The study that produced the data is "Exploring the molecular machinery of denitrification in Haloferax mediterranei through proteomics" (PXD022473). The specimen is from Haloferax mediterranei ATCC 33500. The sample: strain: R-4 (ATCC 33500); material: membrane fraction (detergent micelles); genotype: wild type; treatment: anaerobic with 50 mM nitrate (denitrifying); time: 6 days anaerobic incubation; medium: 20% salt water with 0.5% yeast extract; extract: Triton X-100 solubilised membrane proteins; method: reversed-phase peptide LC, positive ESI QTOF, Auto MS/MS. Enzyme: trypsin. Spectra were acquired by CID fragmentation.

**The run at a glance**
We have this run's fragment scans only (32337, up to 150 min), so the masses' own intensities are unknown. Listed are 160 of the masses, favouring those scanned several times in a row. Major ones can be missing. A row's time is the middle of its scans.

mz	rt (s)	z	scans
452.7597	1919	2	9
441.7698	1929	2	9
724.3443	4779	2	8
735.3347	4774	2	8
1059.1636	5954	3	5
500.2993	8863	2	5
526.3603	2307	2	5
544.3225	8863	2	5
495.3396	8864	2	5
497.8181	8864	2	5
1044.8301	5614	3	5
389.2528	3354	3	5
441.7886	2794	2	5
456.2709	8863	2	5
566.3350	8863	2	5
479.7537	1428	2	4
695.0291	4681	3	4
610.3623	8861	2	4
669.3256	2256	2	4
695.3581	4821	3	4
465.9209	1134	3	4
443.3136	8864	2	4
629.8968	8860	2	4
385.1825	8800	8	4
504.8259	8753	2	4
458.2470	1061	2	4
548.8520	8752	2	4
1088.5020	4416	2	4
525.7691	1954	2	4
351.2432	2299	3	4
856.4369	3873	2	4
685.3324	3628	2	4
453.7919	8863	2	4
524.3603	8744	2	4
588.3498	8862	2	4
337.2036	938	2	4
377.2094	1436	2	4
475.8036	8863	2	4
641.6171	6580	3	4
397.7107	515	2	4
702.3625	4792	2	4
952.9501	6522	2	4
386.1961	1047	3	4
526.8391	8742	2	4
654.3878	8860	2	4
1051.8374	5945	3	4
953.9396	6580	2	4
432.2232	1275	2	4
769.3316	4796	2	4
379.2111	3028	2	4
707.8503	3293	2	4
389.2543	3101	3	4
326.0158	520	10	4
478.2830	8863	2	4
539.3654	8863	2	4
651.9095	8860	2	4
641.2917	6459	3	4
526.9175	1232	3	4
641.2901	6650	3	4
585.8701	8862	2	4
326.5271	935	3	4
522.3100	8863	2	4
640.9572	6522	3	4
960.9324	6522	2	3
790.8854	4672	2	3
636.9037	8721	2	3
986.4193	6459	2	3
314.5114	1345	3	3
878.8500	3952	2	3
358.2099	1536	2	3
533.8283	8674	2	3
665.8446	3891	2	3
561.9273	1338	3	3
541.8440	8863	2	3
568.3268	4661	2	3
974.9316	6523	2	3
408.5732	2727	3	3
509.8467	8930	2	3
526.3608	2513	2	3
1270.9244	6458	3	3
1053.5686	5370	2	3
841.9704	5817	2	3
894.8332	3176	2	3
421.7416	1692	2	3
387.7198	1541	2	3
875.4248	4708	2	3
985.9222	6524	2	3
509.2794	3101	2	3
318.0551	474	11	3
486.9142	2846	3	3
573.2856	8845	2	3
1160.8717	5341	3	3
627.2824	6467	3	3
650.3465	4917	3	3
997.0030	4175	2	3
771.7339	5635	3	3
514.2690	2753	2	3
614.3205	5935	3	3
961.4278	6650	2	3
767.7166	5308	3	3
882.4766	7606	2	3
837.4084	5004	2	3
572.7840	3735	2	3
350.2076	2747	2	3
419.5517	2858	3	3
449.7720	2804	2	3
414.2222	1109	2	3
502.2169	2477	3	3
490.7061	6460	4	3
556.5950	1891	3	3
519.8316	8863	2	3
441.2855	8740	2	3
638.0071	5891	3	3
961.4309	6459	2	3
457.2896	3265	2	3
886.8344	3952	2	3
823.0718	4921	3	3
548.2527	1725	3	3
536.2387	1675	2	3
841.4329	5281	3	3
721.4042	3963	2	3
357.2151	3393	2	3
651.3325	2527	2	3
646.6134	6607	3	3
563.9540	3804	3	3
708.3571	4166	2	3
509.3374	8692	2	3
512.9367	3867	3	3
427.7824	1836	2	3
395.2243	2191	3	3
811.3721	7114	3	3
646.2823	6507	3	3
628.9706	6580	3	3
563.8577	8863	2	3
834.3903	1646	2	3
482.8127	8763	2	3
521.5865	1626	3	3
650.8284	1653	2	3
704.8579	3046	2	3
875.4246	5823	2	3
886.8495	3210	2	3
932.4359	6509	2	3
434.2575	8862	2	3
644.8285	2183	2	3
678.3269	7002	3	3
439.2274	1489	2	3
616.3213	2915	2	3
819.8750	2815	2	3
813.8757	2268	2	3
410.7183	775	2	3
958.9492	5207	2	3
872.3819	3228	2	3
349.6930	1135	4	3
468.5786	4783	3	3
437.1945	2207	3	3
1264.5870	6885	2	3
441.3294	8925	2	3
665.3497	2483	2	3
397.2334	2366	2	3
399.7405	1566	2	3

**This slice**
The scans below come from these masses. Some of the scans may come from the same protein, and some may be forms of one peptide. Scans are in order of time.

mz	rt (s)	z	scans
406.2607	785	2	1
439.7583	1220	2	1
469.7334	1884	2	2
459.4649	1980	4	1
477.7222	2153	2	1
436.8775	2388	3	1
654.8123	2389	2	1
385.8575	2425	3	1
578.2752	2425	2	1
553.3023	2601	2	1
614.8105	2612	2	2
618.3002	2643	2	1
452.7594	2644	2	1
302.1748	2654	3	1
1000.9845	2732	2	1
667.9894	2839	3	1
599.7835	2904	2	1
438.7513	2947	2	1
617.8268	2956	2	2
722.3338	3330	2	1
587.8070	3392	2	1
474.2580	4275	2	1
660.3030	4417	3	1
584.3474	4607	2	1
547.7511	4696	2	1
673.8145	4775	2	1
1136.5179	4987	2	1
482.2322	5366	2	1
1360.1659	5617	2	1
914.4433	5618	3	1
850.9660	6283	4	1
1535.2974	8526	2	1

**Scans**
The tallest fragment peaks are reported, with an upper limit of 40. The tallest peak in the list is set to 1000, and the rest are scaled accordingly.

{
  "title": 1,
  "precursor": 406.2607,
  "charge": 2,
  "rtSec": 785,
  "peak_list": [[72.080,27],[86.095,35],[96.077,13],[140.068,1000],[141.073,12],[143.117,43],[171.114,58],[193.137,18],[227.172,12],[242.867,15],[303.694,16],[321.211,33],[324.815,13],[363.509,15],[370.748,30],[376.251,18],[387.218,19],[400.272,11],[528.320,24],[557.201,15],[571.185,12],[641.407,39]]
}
Interpretation: AVIQRPK, very strong
From: Phosphonate ABC transporter ATP-binding protein (phnC2, I3R6I6)
Peaks accounted for: y3 at 400.272, y4 at 528.320, y5 at 641.407, y5(2+) at 321.211, y6(2+) at 370.748, b2 at 171.114, a2 at 143.117, imm(V) at 72.080, imm(L/I) at 86.095

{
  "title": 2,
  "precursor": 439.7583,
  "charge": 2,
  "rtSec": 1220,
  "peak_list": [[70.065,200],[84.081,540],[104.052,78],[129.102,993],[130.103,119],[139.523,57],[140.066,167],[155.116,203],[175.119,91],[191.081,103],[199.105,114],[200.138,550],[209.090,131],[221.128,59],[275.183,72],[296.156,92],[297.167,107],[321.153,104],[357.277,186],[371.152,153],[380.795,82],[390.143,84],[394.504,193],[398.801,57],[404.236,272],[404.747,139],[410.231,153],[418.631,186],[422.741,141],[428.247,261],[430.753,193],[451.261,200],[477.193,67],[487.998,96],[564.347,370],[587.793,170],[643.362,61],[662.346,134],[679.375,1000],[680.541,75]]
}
Interpretation: AKDIIYR, very strong
From: Phosphonate ABC transporter ATP-binding protein (phnC2, I3R6I6)
Peaks accounted for: y1 at 175.119, y3 at 451.261, y4 at 564.347, y5 at 679.375, y6(2+) at 404.236, b2 at 200.138, b4 at 428.247, y2-NH3 at 321.153, y5-NH3 at 662.346, prec-H2O(2+) at 430.753, imm(K-NH3) at 84.081

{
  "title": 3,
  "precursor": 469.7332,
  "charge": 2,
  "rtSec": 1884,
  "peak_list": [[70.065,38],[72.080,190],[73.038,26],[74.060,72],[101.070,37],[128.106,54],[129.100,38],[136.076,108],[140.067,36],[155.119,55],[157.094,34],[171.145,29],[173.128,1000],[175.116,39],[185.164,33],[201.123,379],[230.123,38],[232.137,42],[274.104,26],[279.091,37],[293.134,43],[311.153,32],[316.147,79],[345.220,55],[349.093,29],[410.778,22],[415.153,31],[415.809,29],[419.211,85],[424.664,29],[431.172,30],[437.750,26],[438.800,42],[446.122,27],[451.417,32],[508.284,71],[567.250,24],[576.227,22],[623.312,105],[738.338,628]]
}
Interpretation: TVDDYIGR, very strong
From: Nucleotide pyrophosphatase (HFX_0702, I3R2G5)
Peaks accounted for: y1 at 175.116, y2 at 232.137, y3 at 345.220, y4 at 508.284, y5 at 623.312, y6 at 738.338, y7(2+) at 419.211, b2 at 201.123, b3 at 316.147, b4 at 431.172, b5-H2O at 576.227, a1 at 74.060, a2 at 173.128, imm(V) at 72.080, imm(Y) at 136.076

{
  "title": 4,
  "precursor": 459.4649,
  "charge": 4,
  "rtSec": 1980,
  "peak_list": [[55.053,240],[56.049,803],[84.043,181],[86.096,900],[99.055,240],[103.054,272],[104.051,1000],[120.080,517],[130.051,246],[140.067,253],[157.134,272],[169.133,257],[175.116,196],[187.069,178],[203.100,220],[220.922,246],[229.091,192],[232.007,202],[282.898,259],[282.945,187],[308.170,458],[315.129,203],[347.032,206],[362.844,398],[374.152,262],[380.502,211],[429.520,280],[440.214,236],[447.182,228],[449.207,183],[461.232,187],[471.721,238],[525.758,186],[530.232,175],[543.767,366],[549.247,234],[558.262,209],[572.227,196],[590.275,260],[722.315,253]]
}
Interpretation: LGHDEDKTAFMEDAQK, weak
From: Nucleotide pyrophosphatase (HFX_0702, I3R2G5), if the peptide is right
Peaks accounted for: y4 at 461.232, y5 at 590.275, b3 at 308.170, b4-H2O(2+) at 203.100, b10-NH3(2+) at 549.247, internal DAQ at 315.129, imm(E-H2O) at 84.043, imm(L/I) at 86.096, imm(M) at 104.051, imm(F) at 120.080

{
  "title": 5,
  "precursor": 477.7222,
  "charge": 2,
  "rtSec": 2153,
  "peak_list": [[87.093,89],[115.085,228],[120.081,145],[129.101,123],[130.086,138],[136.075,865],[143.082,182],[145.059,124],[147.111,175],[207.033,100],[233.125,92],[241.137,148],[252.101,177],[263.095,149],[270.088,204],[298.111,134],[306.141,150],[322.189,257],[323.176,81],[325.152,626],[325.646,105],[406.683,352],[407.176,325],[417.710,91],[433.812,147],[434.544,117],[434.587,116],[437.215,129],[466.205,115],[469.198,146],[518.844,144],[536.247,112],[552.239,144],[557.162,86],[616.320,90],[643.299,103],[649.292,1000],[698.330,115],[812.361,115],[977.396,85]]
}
Interpretation: AAYPDDFR, very strong
From: Nucleotide pyrophosphatase (HFX_0702, I3R2G5)
Peaks accounted for: y2 at 322.189, y3 at 437.215, y4 at 552.239, y5 at 649.292, y5(2+) at 325.152, y6 at 812.361, y6(2+) at 406.683, b2 at 143.082, b3 at 306.141, a2 at 115.085, prec-NH3(2+) at 469.198, imm(F) at 120.081, imm(Y) at 136.075

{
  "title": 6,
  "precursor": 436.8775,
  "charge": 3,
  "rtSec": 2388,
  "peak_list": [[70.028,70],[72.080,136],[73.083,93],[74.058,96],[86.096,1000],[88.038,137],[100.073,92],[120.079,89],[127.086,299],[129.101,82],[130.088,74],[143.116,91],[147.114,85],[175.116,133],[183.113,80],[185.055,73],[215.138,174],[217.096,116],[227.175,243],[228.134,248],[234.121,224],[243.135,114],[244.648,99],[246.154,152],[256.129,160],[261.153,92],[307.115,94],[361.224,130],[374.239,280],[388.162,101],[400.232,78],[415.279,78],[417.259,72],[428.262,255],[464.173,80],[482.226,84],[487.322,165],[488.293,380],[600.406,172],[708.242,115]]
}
Interpretation: NFDSEDIAK[Carbamyl]AR, strong
From: Phosphonate ABC transporter ATP-binding protein (phnC2, I3R6I6)
Peaks accounted for: y1 at 175.116, y2 at 246.154, y3 at 417.259, y4 at 488.293, y4(2+) at 244.648, b4 at 464.173, b6 at 708.242, y3-NH3 at 400.232, a2 at 234.121, imm(L/I) at 86.096, imm(D) at 88.038, imm(F) at 120.079

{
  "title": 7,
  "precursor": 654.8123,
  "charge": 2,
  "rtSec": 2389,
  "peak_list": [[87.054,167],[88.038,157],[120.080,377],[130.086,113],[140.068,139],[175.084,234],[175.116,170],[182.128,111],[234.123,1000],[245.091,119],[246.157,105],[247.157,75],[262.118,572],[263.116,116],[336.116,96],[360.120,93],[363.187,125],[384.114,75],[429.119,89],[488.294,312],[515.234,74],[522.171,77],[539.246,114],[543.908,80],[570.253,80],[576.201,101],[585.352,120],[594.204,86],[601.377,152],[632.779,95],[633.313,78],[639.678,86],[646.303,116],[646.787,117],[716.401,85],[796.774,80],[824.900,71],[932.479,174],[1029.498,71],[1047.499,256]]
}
The same neutral mass as scan 6, at another charge and at about the same time. Shared peaks include scan 6's y1, y2 and y4.
Interpretation: NFDSEDIAK[Carbamyl]AR, strong
From: Phosphonate ABC transporter ATP-binding protein (phnC2, I3R6I6)
Peaks accounted for: y1 at 175.116, y2 at 246.157, y4 at 488.294, y5 at 601.377, y6 at 716.401, y8 at 932.479, y9 at 1047.499, b2 at 262.118, y9-H2O at 1029.498, b2-NH3 at 245.091, b3-NH3 at 360.120, b5-NH3 at 576.201, a1 at 87.054, a2 at 234.123, prec-NH3(2+) at 646.303, imm(D) at 88.038, imm(F) at 120.080

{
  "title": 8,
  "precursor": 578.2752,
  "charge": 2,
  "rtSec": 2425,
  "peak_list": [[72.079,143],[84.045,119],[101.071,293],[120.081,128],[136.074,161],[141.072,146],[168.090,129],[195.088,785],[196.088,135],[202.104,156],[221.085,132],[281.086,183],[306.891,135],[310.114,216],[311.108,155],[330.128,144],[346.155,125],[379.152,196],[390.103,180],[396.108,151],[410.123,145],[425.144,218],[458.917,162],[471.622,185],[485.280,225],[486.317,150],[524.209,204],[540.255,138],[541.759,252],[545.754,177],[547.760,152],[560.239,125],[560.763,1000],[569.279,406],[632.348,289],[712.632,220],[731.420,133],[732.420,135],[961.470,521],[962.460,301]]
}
Interpretation: GHDDVFGVGPR, strong
From: Nucleotide pyrophosphatase (HFX_0702, I3R2G5)
Peaks accounted for: y5 at 485.280, y6 at 632.348, y7 at 731.420, y9 at 961.470, b2 at 195.088, b3 at 310.114, b4 at 425.144, b5 at 524.209, prec-H2O(2+) at 569.279, internal DDV at 330.128, imm(V) at 72.079, imm(F) at 120.081

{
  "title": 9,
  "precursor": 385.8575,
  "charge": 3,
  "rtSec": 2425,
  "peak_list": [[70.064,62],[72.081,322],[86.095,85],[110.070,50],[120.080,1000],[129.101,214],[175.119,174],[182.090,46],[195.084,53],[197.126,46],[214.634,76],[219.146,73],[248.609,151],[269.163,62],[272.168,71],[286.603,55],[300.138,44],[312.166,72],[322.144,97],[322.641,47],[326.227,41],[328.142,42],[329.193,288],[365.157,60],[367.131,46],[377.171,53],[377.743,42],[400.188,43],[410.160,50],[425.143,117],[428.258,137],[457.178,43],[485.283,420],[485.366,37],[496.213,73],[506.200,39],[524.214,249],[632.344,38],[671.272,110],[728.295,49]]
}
The same neutral mass as scan 8, in a different charge state and at about the same time. Recurring here: that scan's b2, b4, b5, y5 and y6.
Interpretation: GHDDVFGVGPR, very strong
From: Nucleotide pyrophosphatase (HFX_0702, I3R2G5)
Peaks accounted for: y1 at 175.119, y2 at 272.168, y3 at 329.193, y4 at 428.258, y4(2+) at 214.634, y5 at 485.283, y6 at 632.344, b2 at 195.084, b4 at 425.143, b5 at 524.214, b6 at 671.272, b7 at 728.295, y3-NH3 at 312.166, b5-H2O at 506.200, a5 at 496.213, imm(P) at 70.064, imm(V) at 72.081, imm(H) at 110.070, imm(F) at 120.080

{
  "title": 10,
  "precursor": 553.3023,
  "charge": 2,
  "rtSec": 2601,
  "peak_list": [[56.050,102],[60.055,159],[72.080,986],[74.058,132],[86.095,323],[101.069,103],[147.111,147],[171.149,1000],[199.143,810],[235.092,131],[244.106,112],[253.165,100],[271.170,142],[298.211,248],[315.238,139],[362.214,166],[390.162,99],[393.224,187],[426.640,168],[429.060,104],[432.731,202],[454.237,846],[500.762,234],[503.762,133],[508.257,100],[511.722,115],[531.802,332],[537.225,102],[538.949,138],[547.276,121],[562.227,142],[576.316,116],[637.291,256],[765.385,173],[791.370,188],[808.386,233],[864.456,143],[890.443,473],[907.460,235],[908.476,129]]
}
Interpretation: VVVK[Carbamyl]EDAFR, strong
From: Nucleotide pyrophosphatase (HFX_0702, I3R2G5)
Peaks accounted for: y3 at 393.224, y4 at 508.257, y5 at 637.291, y6 at 808.386, y7 at 907.460, y7(2+) at 454.237, y8(2+) at 503.762, b2 at 199.143, b3 at 298.211, y6-NH3 at 791.370, y7-NH3 at 890.443, a2 at 171.149, imm(V) at 72.080

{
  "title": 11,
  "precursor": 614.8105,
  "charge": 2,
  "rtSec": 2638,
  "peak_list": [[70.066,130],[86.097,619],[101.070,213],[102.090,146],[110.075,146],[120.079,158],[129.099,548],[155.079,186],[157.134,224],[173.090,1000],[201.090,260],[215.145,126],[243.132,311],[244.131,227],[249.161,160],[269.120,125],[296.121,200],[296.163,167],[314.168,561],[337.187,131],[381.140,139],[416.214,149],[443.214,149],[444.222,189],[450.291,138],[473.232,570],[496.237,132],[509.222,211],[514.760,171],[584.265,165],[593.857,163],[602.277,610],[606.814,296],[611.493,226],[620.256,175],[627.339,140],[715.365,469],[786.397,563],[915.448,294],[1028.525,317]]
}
Interpretation: AELEALEGPDGK, strong
From: Nucleotide pyrophosphatase (HFX_0702, I3R2G5)
Peaks accounted for: y4 at 416.214, y5 at 473.232, y6 at 602.277, y7 at 715.365, y8 at 786.397, y9 at 915.448, y10 at 1028.525, y10(2+) at 514.760, b2 at 201.090, b3 at 314.168, b4 at 443.214, b6 at 627.339, y6-H2O at 584.265, b3-H2O at 296.163, b5-H2O at 496.237, a2 at 173.090, internal EL at 243.132, imm(P) at 70.066, imm(L/I) at 86.097

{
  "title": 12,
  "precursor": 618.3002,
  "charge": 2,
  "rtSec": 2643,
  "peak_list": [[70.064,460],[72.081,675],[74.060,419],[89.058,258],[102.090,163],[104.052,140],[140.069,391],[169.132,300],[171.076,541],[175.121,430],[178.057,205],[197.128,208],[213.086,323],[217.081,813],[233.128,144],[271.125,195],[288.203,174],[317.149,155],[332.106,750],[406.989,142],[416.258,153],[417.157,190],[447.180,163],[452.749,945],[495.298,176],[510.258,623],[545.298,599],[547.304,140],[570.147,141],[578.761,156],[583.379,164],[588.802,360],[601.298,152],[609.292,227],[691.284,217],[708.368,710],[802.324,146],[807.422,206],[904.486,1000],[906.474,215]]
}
Interpretation: TDDPVYEQLR, very strong
From: Cytochrome D oxidase subunit I (cydA, I3R1Q4)
Peaks accounted for: y1 at 175.121, y2 at 288.203, y3 at 416.258, y4 at 545.298, y5 at 708.368, y6 at 807.422, y7 at 904.486, y7(2+) at 452.749, y8(2+) at 510.258, b2 at 217.081, b3 at 332.106, b6 at 691.284, b7-H2O at 802.324, a1 at 74.060, prec-H2O(2+) at 609.292, internal PV-CO at 169.132, internal PV at 197.128, internal DP at 213.086, imm(P) at 70.064, imm(V) at 72.081

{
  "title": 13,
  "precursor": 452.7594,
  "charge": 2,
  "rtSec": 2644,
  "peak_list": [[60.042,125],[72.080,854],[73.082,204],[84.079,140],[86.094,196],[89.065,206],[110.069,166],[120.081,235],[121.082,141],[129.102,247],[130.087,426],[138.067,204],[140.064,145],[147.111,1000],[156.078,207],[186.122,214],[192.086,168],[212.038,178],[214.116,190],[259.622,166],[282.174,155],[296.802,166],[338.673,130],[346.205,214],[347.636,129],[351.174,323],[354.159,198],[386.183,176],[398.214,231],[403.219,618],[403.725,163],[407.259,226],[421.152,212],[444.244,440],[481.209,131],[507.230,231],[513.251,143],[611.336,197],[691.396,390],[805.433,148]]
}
Interpretation: VNHFLFK, strong
From: Nucleotide pyrophosphatase (HFX_0702, I3R2G5)
Peaks accounted for: y1 at 147.111, y3 at 407.259, y5 at 691.396, y5(2+) at 346.205, y6 at 805.433, y6(2+) at 403.219, b2 at 214.116, b3 at 351.174, b5 at 611.336, y1-H2O at 129.102, y1-NH3 at 130.087, b4-NH3 at 481.209, a2 at 186.122, prec-NH3(2+) at 444.244, internal HFL at 398.214, imm(V) at 72.080, imm(K-NH3) at 84.079, imm(L/I) at 86.094, imm(H) at 110.069, imm(F) at 120.081

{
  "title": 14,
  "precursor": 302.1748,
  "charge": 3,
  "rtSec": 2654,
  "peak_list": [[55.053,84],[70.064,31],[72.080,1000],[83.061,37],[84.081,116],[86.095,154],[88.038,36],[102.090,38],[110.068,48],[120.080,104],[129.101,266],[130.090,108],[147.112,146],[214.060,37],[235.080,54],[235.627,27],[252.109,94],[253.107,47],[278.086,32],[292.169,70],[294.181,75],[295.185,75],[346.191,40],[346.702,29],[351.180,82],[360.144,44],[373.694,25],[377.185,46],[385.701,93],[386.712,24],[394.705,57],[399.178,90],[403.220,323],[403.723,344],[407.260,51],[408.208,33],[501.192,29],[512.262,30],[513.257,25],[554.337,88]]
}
Same neutral mass as scan 13, at another charge and at about the same time. Recurring here: that scan's b3, y1, y3 and y6(2+).
Interpretation: VNHFLFK, very strong
From: Nucleotide pyrophosphatase (HFX_0702, I3R2G5)
Peaks accounted for: y1 at 147.112, y2 at 294.181, y3 at 407.260, y4 at 554.337, y6(2+) at 403.220, b3 at 351.180, y1-H2O at 129.101, y6-NH3(2+) at 394.705, internal NH at 252.109, internal NHF at 399.178, internal NHFL at 512.262, imm(V) at 72.080, imm(K-NH3) at 84.081, imm(L/I) at 86.095, imm(F) at 120.080

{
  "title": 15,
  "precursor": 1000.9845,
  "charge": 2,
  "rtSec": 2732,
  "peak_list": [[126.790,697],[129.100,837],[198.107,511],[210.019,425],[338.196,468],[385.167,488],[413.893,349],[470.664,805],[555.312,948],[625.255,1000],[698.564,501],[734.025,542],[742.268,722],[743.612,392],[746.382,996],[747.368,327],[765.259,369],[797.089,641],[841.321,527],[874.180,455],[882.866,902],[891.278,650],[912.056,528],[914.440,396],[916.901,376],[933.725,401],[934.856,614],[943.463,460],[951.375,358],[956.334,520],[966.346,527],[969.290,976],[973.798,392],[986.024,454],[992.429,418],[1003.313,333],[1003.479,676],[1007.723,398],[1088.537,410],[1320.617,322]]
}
Interpretation: VGLEGVENDRADELSGGQR, weak
From: Phosphonate ABC transporter ATP-binding protein (phnC2, I3R6I6), if the peptide is right
Peaks accounted for: y7 at 746.382, y10 at 1088.537, b6 at 555.312, y9-H2O at 914.440, a2 at 129.100

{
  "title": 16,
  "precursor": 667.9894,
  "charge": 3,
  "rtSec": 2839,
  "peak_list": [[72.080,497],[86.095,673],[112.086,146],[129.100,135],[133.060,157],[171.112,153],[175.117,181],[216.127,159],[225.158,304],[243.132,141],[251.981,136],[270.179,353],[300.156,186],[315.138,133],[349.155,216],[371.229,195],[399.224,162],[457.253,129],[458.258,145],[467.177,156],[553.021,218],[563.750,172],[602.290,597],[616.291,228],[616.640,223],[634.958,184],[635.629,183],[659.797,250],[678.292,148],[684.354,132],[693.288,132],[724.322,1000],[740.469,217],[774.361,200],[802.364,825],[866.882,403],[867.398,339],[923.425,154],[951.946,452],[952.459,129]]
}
Interpretation: VGLEGVEN[Deamidated]DRADELSGGQR, strong
From: Phosphonate ABC transporter ATP-binding protein (phnC2, I3R6I6)
Peaks accounted for: y1 at 175.117, y11(2+) at 602.290, y12(2+) at 659.797, y13(2+) at 724.322, y15(2+) at 802.364, y16(2+) at 866.882, y17(2+) at 923.425, y18(2+) at 951.946, y18(3+) at 634.958, b3 at 270.179, b4 at 399.224, b7 at 684.354, a2 at 129.100, a4 at 371.229, internal GL at 171.112, internal LE at 243.132, internal GLE at 300.156, imm(V) at 72.080, imm(L/I) at 86.095, imm(R-NH3) at 112.086

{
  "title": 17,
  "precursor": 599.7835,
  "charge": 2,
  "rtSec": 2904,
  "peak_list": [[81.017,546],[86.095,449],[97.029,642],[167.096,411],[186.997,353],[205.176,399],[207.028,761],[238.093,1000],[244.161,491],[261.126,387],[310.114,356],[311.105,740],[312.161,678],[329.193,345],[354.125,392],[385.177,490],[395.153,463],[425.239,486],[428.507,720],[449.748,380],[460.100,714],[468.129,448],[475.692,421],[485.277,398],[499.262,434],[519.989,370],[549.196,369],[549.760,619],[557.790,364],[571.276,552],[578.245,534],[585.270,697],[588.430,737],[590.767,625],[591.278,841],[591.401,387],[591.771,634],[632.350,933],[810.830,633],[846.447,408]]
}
Relative to scan 9, the neutral mass is about 43.00 Da heavier. Recurring here: scan 9's y3 and y6. Moved by the same mass: that scan's b2 to 238.093.
Interpretation: [Carbamyl]-GHDDVFGVGPR, moderate
From: Nucleotide pyrophosphatase (HFX_0702, I3R2G5), if the peptide is right
Peaks accounted for: y3 at 329.193, y6 at 632.350, y8 at 846.447, b2 at 238.093

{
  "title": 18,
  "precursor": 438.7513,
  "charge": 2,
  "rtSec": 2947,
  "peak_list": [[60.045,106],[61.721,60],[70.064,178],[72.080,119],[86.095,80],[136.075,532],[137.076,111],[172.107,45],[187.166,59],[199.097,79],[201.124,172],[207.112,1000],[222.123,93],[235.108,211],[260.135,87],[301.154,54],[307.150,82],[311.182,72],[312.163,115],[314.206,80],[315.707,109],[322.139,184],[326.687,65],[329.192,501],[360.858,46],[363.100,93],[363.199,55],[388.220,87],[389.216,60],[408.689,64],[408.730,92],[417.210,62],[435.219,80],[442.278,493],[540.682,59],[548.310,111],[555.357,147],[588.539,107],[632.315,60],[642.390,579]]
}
Interpretation: AYSLIPGR, very strong
From: Nucleotide pyrophosphatase (HFX_0702, I3R2G5)
Peaks accounted for: y3 at 329.192, y4 at 442.278, y5 at 555.357, y6 at 642.390, b2 at 235.108, b3 at 322.139, b4 at 435.219, b5 at 548.310, y3-H2O at 311.182, y3-NH3 at 312.163, b4-H2O at 417.210, a2 at 207.112, internal SL at 201.124, internal SLI at 314.206, imm(S) at 60.045, imm(P) at 70.064, imm(L/I) at 86.095, imm(Y) at 136.075

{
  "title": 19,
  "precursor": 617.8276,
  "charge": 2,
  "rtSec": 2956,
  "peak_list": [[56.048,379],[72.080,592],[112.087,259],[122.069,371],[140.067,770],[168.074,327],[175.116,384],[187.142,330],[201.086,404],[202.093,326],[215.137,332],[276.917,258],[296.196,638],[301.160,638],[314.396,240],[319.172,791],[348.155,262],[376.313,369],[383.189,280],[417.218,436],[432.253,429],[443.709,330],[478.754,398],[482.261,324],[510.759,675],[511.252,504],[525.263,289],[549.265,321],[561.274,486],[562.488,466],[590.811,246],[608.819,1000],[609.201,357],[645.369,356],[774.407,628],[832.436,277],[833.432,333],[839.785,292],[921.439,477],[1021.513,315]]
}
Interpretation: LTVM[Oxidation]ENVLSGR, very strong
From: Phosphonate ABC transporter ATP-binding protein (phnC2, I3R6I6)
Peaks accounted for: y1 at 175.116, y3 at 319.172, y4 at 432.253, y6 at 645.369, y7 at 774.407, y8 at 921.439, y9(2+) at 510.759, y10(2+) at 561.274, b2 at 215.137, y3-H2O at 301.160, b3-H2O at 296.196, a2 at 187.142, prec-H2O(2+) at 608.819, internal TVM[Oxidation] at 348.155, imm(V) at 72.080, imm(R-NH3) at 112.087

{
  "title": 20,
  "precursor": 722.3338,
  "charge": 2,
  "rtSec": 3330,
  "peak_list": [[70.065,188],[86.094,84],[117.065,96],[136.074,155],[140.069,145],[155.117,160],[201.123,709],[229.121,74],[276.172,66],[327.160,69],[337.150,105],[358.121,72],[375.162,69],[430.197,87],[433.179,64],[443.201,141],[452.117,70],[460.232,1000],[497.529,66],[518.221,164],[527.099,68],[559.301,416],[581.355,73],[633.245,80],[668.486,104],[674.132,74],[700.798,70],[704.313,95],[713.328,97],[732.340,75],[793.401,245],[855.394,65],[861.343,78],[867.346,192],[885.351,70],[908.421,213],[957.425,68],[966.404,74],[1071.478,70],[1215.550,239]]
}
Interpretation: EVGSYDAYVPMGR, very strong
From: Nucleotide pyrophosphatase (HFX_0702, I3R2G5)
Peaks accounted for: y4 at 460.232, y5 at 559.301, y7 at 793.401, y8 at 908.421, y9 at 1071.478, y11 at 1215.550, b2 at 229.121, b8 at 885.351, y4-NH3 at 443.201, b5-H2O at 518.221, b6-H2O at 633.245, b8-H2O at 867.346, b9-H2O at 966.404, a2 at 201.123, prec-H2O(2+) at 713.328, imm(P) at 70.065, imm(Y) at 136.074

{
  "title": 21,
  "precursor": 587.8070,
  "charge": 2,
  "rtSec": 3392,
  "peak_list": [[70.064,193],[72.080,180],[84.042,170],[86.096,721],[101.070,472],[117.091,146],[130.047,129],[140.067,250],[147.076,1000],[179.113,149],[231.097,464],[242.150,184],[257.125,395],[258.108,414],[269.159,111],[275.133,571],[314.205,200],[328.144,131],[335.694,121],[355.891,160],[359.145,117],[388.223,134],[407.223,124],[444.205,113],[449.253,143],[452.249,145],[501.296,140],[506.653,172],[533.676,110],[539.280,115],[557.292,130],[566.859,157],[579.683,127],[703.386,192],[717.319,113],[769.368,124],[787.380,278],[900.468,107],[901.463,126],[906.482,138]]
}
Interpretation: TELDGASLIQQ, strong
From: Nucleotide pyrophosphatase (HFX_0702, I3R2G5)
Peaks accounted for: y1 at 147.076, y2 at 275.133, y3 at 388.223, y4 at 501.296, b2 at 231.097, b8 at 787.380, b9 at 900.468, y1-NH3 at 130.047, y2-H2O at 257.125, y2-NH3 at 258.108, b8-H2O at 769.368, internal IQ at 242.150, internal SLI at 314.205, imm(L/I) at 86.096, imm(Q) at 101.070

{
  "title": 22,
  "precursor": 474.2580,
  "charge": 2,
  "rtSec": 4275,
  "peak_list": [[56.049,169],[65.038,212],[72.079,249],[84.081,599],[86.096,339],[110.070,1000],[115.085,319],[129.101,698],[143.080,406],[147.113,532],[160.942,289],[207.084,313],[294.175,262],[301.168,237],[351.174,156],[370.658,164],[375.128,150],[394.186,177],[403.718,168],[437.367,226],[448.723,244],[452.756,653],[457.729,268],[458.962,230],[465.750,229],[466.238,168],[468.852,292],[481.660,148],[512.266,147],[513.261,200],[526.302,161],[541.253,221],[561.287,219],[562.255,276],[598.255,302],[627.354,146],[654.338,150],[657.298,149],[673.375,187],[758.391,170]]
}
Interpretation: [Carbamyl]-VNHFLFK, strong
From: Nucleotide pyrophosphatase (HFX_0702, I3R2G5)
Peaks accounted for: y1 at 147.113, b1 at 143.080, b3 at 394.186, b4 at 541.253, b5 at 654.338, y1-H2O at 129.101, a1 at 115.085, a4 at 513.261, prec-NH3(2+) at 465.750, internal NHFL at 512.266, imm(V) at 72.079, imm(K-NH3) at 84.081, imm(L/I) at 86.096, imm(H) at 110.070

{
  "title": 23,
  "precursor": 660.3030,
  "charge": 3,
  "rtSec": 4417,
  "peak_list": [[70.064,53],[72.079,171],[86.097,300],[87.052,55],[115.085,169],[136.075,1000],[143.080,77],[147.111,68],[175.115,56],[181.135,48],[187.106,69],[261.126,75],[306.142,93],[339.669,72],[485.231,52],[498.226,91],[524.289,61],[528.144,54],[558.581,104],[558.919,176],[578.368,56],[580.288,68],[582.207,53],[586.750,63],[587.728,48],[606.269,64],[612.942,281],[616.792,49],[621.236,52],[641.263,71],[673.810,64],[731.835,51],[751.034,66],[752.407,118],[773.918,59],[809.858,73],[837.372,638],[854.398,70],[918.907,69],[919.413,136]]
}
Interpretation: AAYPDDFRDTLSEMGYK, weak
From: Nucleotide pyrophosphatase (HFX_0702, I3R2G5), if the peptide is right
Peaks accounted for: y1 at 147.111, y11(2+) at 673.810, y14(2+) at 837.372, y14(3+) at 558.581, y15(2+) at 918.907, b2 at 143.080, b3 at 306.142, a2 at 115.085, imm(P) at 70.064, imm(L/I) at 86.097, imm(Y) at 136.075, y14(3+) isotope at 558.919, y15(2+) isotope at 919.413

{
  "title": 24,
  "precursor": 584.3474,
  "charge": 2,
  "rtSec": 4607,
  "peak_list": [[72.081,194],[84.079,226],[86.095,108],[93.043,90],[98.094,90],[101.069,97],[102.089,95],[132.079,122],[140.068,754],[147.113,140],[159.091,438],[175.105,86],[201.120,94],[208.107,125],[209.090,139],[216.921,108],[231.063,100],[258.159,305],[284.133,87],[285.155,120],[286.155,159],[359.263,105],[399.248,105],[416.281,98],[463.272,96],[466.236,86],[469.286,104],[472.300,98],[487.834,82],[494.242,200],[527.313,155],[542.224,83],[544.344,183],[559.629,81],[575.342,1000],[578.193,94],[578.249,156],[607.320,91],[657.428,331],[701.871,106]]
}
Interpretation: QPWVIQGVLK, very strong
From: Cytochrome D oxidase subunit I (cydA, I3R1Q4)
Peaks accounted for: y1 at 147.113, y3 at 359.263, y4 at 416.281, y5 at 544.344, y6 at 657.428, y5-NH3 at 527.313, y8-NH3(2+) at 463.272, b2-H2O at 208.107, b2-NH3 at 209.090, b4-NH3 at 494.242, b5-NH3 at 607.320, a1 at 101.069, prec-H2O(2+) at 575.342, internal WV-CO at 258.159, internal QGV at 285.155, internal WV at 286.155, imm(V) at 72.081, imm(L/I) at 86.095, imm(W) at 159.091

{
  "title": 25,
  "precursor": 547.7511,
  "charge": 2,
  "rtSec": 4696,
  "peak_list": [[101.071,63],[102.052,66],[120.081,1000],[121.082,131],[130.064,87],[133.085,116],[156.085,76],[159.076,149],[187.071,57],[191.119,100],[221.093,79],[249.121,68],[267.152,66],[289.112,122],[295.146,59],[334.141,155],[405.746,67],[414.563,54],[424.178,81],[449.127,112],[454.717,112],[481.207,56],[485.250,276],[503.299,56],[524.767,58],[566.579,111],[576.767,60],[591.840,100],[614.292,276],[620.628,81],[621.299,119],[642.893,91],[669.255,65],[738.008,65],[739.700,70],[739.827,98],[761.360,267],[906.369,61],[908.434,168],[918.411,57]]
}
Interpretation: DAFFEFYR, very strong
From: Nucleotide pyrophosphatase (HFX_0702, I3R2G5)
Peaks accounted for: y3 at 485.250, y4 at 614.292, y5 at 761.360, y6 at 908.434, y6(2+) at 454.717, b2 at 187.071, b3 at 334.141, b4 at 481.207, a2 at 159.076, internal FF at 295.146, imm(F) at 120.081

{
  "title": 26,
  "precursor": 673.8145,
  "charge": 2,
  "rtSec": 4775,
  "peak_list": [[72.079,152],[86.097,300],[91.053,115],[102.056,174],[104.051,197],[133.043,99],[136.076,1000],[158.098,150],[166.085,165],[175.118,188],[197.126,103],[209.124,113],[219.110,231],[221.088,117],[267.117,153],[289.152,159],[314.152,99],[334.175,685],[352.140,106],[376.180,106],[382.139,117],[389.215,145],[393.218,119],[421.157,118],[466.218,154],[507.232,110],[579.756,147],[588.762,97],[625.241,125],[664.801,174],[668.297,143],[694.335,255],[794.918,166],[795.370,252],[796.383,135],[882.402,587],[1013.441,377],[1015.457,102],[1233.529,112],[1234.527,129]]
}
Interpretation: LGYMSTWDAFR, very strong
From: Phosphonate ABC transporter ATP-binding protein (phnC2, I3R6I6)
Peaks accounted for: y1 at 175.118, y3 at 393.218, y5 at 694.335, y6 at 795.370, y7 at 882.402, y8 at 1013.441, y8(2+) at 507.232, y9(2+) at 588.762, y10 at 1233.529, b3 at 334.175, y9-H2O(2+) at 579.756, prec-H2O(2+) at 664.801, internal AF at 219.110, internal YMS at 382.139, imm(L/I) at 86.097, imm(M) at 104.051, imm(Y) at 136.076, y10 isotope at 1234.527

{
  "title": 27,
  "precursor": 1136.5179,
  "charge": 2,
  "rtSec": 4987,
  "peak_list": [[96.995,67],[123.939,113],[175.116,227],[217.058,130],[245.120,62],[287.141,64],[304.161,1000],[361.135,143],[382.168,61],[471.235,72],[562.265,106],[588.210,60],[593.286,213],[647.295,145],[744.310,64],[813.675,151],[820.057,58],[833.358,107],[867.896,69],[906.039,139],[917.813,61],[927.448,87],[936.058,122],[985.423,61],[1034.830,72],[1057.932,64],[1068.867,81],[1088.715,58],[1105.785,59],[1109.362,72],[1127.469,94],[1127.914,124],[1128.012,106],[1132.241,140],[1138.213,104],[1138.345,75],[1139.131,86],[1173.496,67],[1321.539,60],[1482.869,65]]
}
Interpretation: VVGLSDGELVFEGDADDLDER with a sodium ion in place of a proton (+21.982 Da); the site is not settled, weak
From: Phosphonate ABC transporter ATP-binding protein (phnC2, I3R6I6), if the peptide is right
Peaks accounted for: y1 at 175.116, y2 at 304.161, y5 at 647.295, y7 at 833.358, b6 at 593.286, y6-H2O at 744.310

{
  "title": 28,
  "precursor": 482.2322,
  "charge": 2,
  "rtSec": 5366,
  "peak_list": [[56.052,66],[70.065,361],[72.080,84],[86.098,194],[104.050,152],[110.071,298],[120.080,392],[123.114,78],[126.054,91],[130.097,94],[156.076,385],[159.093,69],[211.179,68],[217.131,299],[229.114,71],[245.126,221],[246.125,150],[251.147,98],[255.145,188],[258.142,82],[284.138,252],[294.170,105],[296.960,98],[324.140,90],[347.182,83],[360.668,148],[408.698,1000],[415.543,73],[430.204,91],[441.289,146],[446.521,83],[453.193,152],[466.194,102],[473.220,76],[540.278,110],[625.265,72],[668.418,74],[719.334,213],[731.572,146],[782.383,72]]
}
Interpretation: FPWMFVH, strong
From: Cytochrome D oxidase subunit I (cydA, I3R1Q4)
Peaks accounted for: y1 at 156.076, y2 at 255.145, y5 at 719.334, y6(2+) at 408.698, b2 at 245.126, a2 at 217.131, prec-H2O(2+) at 473.220, internal PW at 284.138, imm(P) at 70.065, imm(V) at 72.080, imm(M) at 104.050, imm(H) at 110.071, imm(F) at 120.080, imm(W) at 159.093

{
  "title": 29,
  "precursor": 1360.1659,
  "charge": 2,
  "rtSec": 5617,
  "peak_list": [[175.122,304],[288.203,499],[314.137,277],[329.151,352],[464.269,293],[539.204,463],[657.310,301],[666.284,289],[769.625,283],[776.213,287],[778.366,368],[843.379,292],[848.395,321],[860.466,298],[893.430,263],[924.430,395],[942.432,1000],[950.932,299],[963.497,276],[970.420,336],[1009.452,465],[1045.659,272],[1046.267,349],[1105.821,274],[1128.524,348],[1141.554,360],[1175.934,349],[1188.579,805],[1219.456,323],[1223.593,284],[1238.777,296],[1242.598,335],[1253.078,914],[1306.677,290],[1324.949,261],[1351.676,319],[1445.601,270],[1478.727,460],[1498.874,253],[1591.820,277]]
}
Interpretation: LTEPTDGEVWLGDTEITGLSSTELR, strong
From: Phosphonate ABC transporter ATP-binding protein (phnC2, I3R6I6)
Peaks accounted for: y1 at 175.122, y2 at 288.203, y9 at 963.497, y12 at 1306.677, y14 at 1478.727, y15 at 1591.820, y22(2+) at 1188.579, b6 at 657.310, b8 at 843.379, b9 at 942.432, b10 at 1128.524, b9-H2O at 924.430, b11-H2O at 1223.593, prec-NH3(2+) at 1351.676, internal PTD at 314.137

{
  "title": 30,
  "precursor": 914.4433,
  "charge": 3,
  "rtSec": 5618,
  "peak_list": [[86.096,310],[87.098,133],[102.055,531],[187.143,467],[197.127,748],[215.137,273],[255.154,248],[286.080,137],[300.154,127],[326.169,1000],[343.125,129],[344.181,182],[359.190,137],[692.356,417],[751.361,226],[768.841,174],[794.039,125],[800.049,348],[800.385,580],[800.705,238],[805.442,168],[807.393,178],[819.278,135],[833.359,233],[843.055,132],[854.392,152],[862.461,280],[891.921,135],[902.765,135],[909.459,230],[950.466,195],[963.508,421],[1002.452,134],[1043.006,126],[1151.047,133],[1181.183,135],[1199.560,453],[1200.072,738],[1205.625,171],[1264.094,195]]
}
Interpretation: LTEPTDGEVWLGDTEITGLSSTELR + a sodium ion in place of a proton (+21.982 Da) (site open), weak
From: Phosphonate ABC transporter ATP-binding protein (phnC2, I3R6I6), if the peptide is right
Peaks accounted for: y6 at 692.356, y7 at 805.442, y8 at 862.461, y9 at 963.508, y11 at 1205.625, y15(2+) at 807.393, y19(2+) at 1043.006, y21(2+) at 1151.047, y22(2+) at 1199.560, y22(3+) at 800.049, y23(2+) at 1264.094, b2 at 215.137, b3 at 344.181, y16-NH3(2+) at 891.921, b2-H2O at 197.127, b3-H2O at 326.169, a2 at 187.143, internal TGLS at 359.190, imm(L/I) at 86.096, imm(E) at 102.055, y22(3+) isotope at 800.385, y22(2+) isotope at 1200.072

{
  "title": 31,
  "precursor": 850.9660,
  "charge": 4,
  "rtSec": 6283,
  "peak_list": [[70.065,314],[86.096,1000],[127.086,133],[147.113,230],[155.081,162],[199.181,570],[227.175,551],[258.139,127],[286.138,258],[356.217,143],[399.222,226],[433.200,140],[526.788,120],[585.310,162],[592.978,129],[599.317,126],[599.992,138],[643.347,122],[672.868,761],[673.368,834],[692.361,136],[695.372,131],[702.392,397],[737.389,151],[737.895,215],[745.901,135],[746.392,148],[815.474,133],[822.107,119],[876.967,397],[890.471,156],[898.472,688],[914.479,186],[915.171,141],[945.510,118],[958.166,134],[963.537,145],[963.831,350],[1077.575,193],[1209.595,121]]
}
Interpretation: no reliable match

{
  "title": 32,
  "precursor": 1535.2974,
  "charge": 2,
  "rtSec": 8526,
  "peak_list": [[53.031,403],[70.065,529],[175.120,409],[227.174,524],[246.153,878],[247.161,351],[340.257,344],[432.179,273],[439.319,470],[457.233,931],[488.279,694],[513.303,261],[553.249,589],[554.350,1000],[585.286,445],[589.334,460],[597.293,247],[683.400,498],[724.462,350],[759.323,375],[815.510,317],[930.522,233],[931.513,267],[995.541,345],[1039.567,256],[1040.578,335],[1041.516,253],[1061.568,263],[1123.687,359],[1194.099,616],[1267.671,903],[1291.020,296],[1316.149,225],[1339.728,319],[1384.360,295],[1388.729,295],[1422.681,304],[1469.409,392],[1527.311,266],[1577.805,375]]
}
Interpretation: ILLVDEPTSALDPETSVEVMDLLTEIAR, very strong
From: Phosphonate ABC transporter ATP-binding protein (phnC2, I3R6I6)
Peaks accounted for: y1 at 175.120, y2 at 246.153, y4 at 488.279, y5 at 589.334, y7 at 815.510, y8 at 930.522, y9 at 1061.568, y12 at 1388.729, y22(2+) at 1194.099, y24(2+) at 1316.149, b2 at 227.174, b3 at 340.257, b4 at 439.319, b5 at 554.350, b6 at 683.400, b10 at 1039.567, b12 at 1267.671, internal PTSALD at 585.286, imm(P) at 70.065

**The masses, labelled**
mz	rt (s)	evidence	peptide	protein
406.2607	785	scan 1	AVIQRPK	phnC2
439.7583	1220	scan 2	AKDIIYR	phnC2
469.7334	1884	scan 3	TVDDYIGR	Nucleotide pyrophosphatase (I3R2G5)
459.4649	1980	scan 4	LGHDEDKTAFMEDAQK (uncertain)	Nucleotide pyrophosphatase (I3R2G5), if the peptide is right
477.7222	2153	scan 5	AAYPDDFR	Nucleotide pyrophosphatase (I3R2G5)
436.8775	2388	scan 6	NFDSEDIAK[Carbamyl]AR	phnC2
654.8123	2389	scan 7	NFDSEDIAK[Carbamyl]AR	phnC2
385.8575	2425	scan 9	GHDDVFGVGPR	Nucleotide pyrophosphatase (I3R2G5)
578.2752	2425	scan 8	GHDDVFGVGPR	Nucleotide pyrophosphatase (I3R2G5)
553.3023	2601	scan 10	VVVK[Carbamyl]EDAFR	Nucleotide pyrophosphatase (I3R2G5)
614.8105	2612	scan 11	AELEALEGPDGK	Nucleotide pyrophosphatase (I3R2G5)
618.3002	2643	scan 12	TDDPVYEQLR	cydA
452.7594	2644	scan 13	VNHFLFK	Nucleotide pyrophosphatase (I3R2G5)
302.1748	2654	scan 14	VNHFLFK	Nucleotide pyrophosphatase (I3R2G5)
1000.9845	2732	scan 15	VGLEGVENDRADELSGGQR (uncertain)	phnC2, if the peptide is right
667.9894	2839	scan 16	VGLEGVEN[Deamidated]DRADELSGGQR	phnC2
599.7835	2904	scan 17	[Carbamyl]-GHDDVFGVGPR (uncertain)	Nucleotide pyrophosphatase (I3R2G5), if the peptide is right
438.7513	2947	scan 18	AYSLIPGR	Nucleotide pyrophosphatase (I3R2G5)
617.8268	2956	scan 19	LTVM[Oxidation]ENVLSGR	phnC2
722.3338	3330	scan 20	EVGSYDAYVPMGR	Nucleotide pyrophosphatase (I3R2G5)
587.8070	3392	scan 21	TELDGASLIQQ	Nucleotide pyrophosphatase (I3R2G5)
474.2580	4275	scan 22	[Carbamyl]-VNHFLFK	Nucleotide pyrophosphatase (I3R2G5)
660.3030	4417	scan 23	AAYPDDFRDTLSEMGYK (only a guess)	Nucleotide pyrophosphatase (I3R2G5), if the peptide is right
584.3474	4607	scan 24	QPWVIQGVLK	cydA
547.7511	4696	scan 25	DAFFEFYR	Nucleotide pyrophosphatase (I3R2G5)
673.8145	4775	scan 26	LGYMSTWDAFR	phnC2
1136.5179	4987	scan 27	VVGLSDGELVFEGDADDLDER with a sodium ion in place of a proton (+21.982 Da) (unlocalised) (only a guess)	phnC2, if the peptide is right
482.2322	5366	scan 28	FPWMFVH	cydA
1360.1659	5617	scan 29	LTEPTDGEVWLGDTEITGLSSTELR	phnC2
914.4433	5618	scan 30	LTEPTDGEVWLGDTEITGLSSTELR with a sodium ion in place of a proton (+21.982 Da); the site is not settled (only a guess)	phnC2, if the peptide is right
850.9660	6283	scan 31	unknown	-
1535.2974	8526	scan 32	ILLVDEPTSALDPETSVEVMDLLTEIAR	phnC2

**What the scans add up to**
- Scans 1, 2, 6, 7, 16, 19, 26, 29 and 32: 8 peptides of Phosphonate ABC transporter ATP-binding protein (phnC2, I3R6I6). These scans cover residues 51-75, 94-115, 117-127, 133-151, 159-193 and 237-243 of its 264 residues. Scans 15, 27 and 30 may belong here too.
- Scans 3, 5, 8, 9, 10, 11, 13, 14, 18, 20, 21, 22 and 25: 10 peptides of Nucleotide pyrophosphatase (HFX_0702, I3R2G5). These scans cover residues 83-95, 143-150, 212-218, 228-243, 300-307, 335-346, 352-360, 386-396 and 439-449 of its 449 residues. Scans 4, 17 and 23 may belong here too.
- Scans 12, 24 and 28: 3 peptides of Cytochrome D oxidase subunit I (cydA, I3R1Q4). These scans cover residues 43-52, 182-188 and 399-408 of its 473 residues.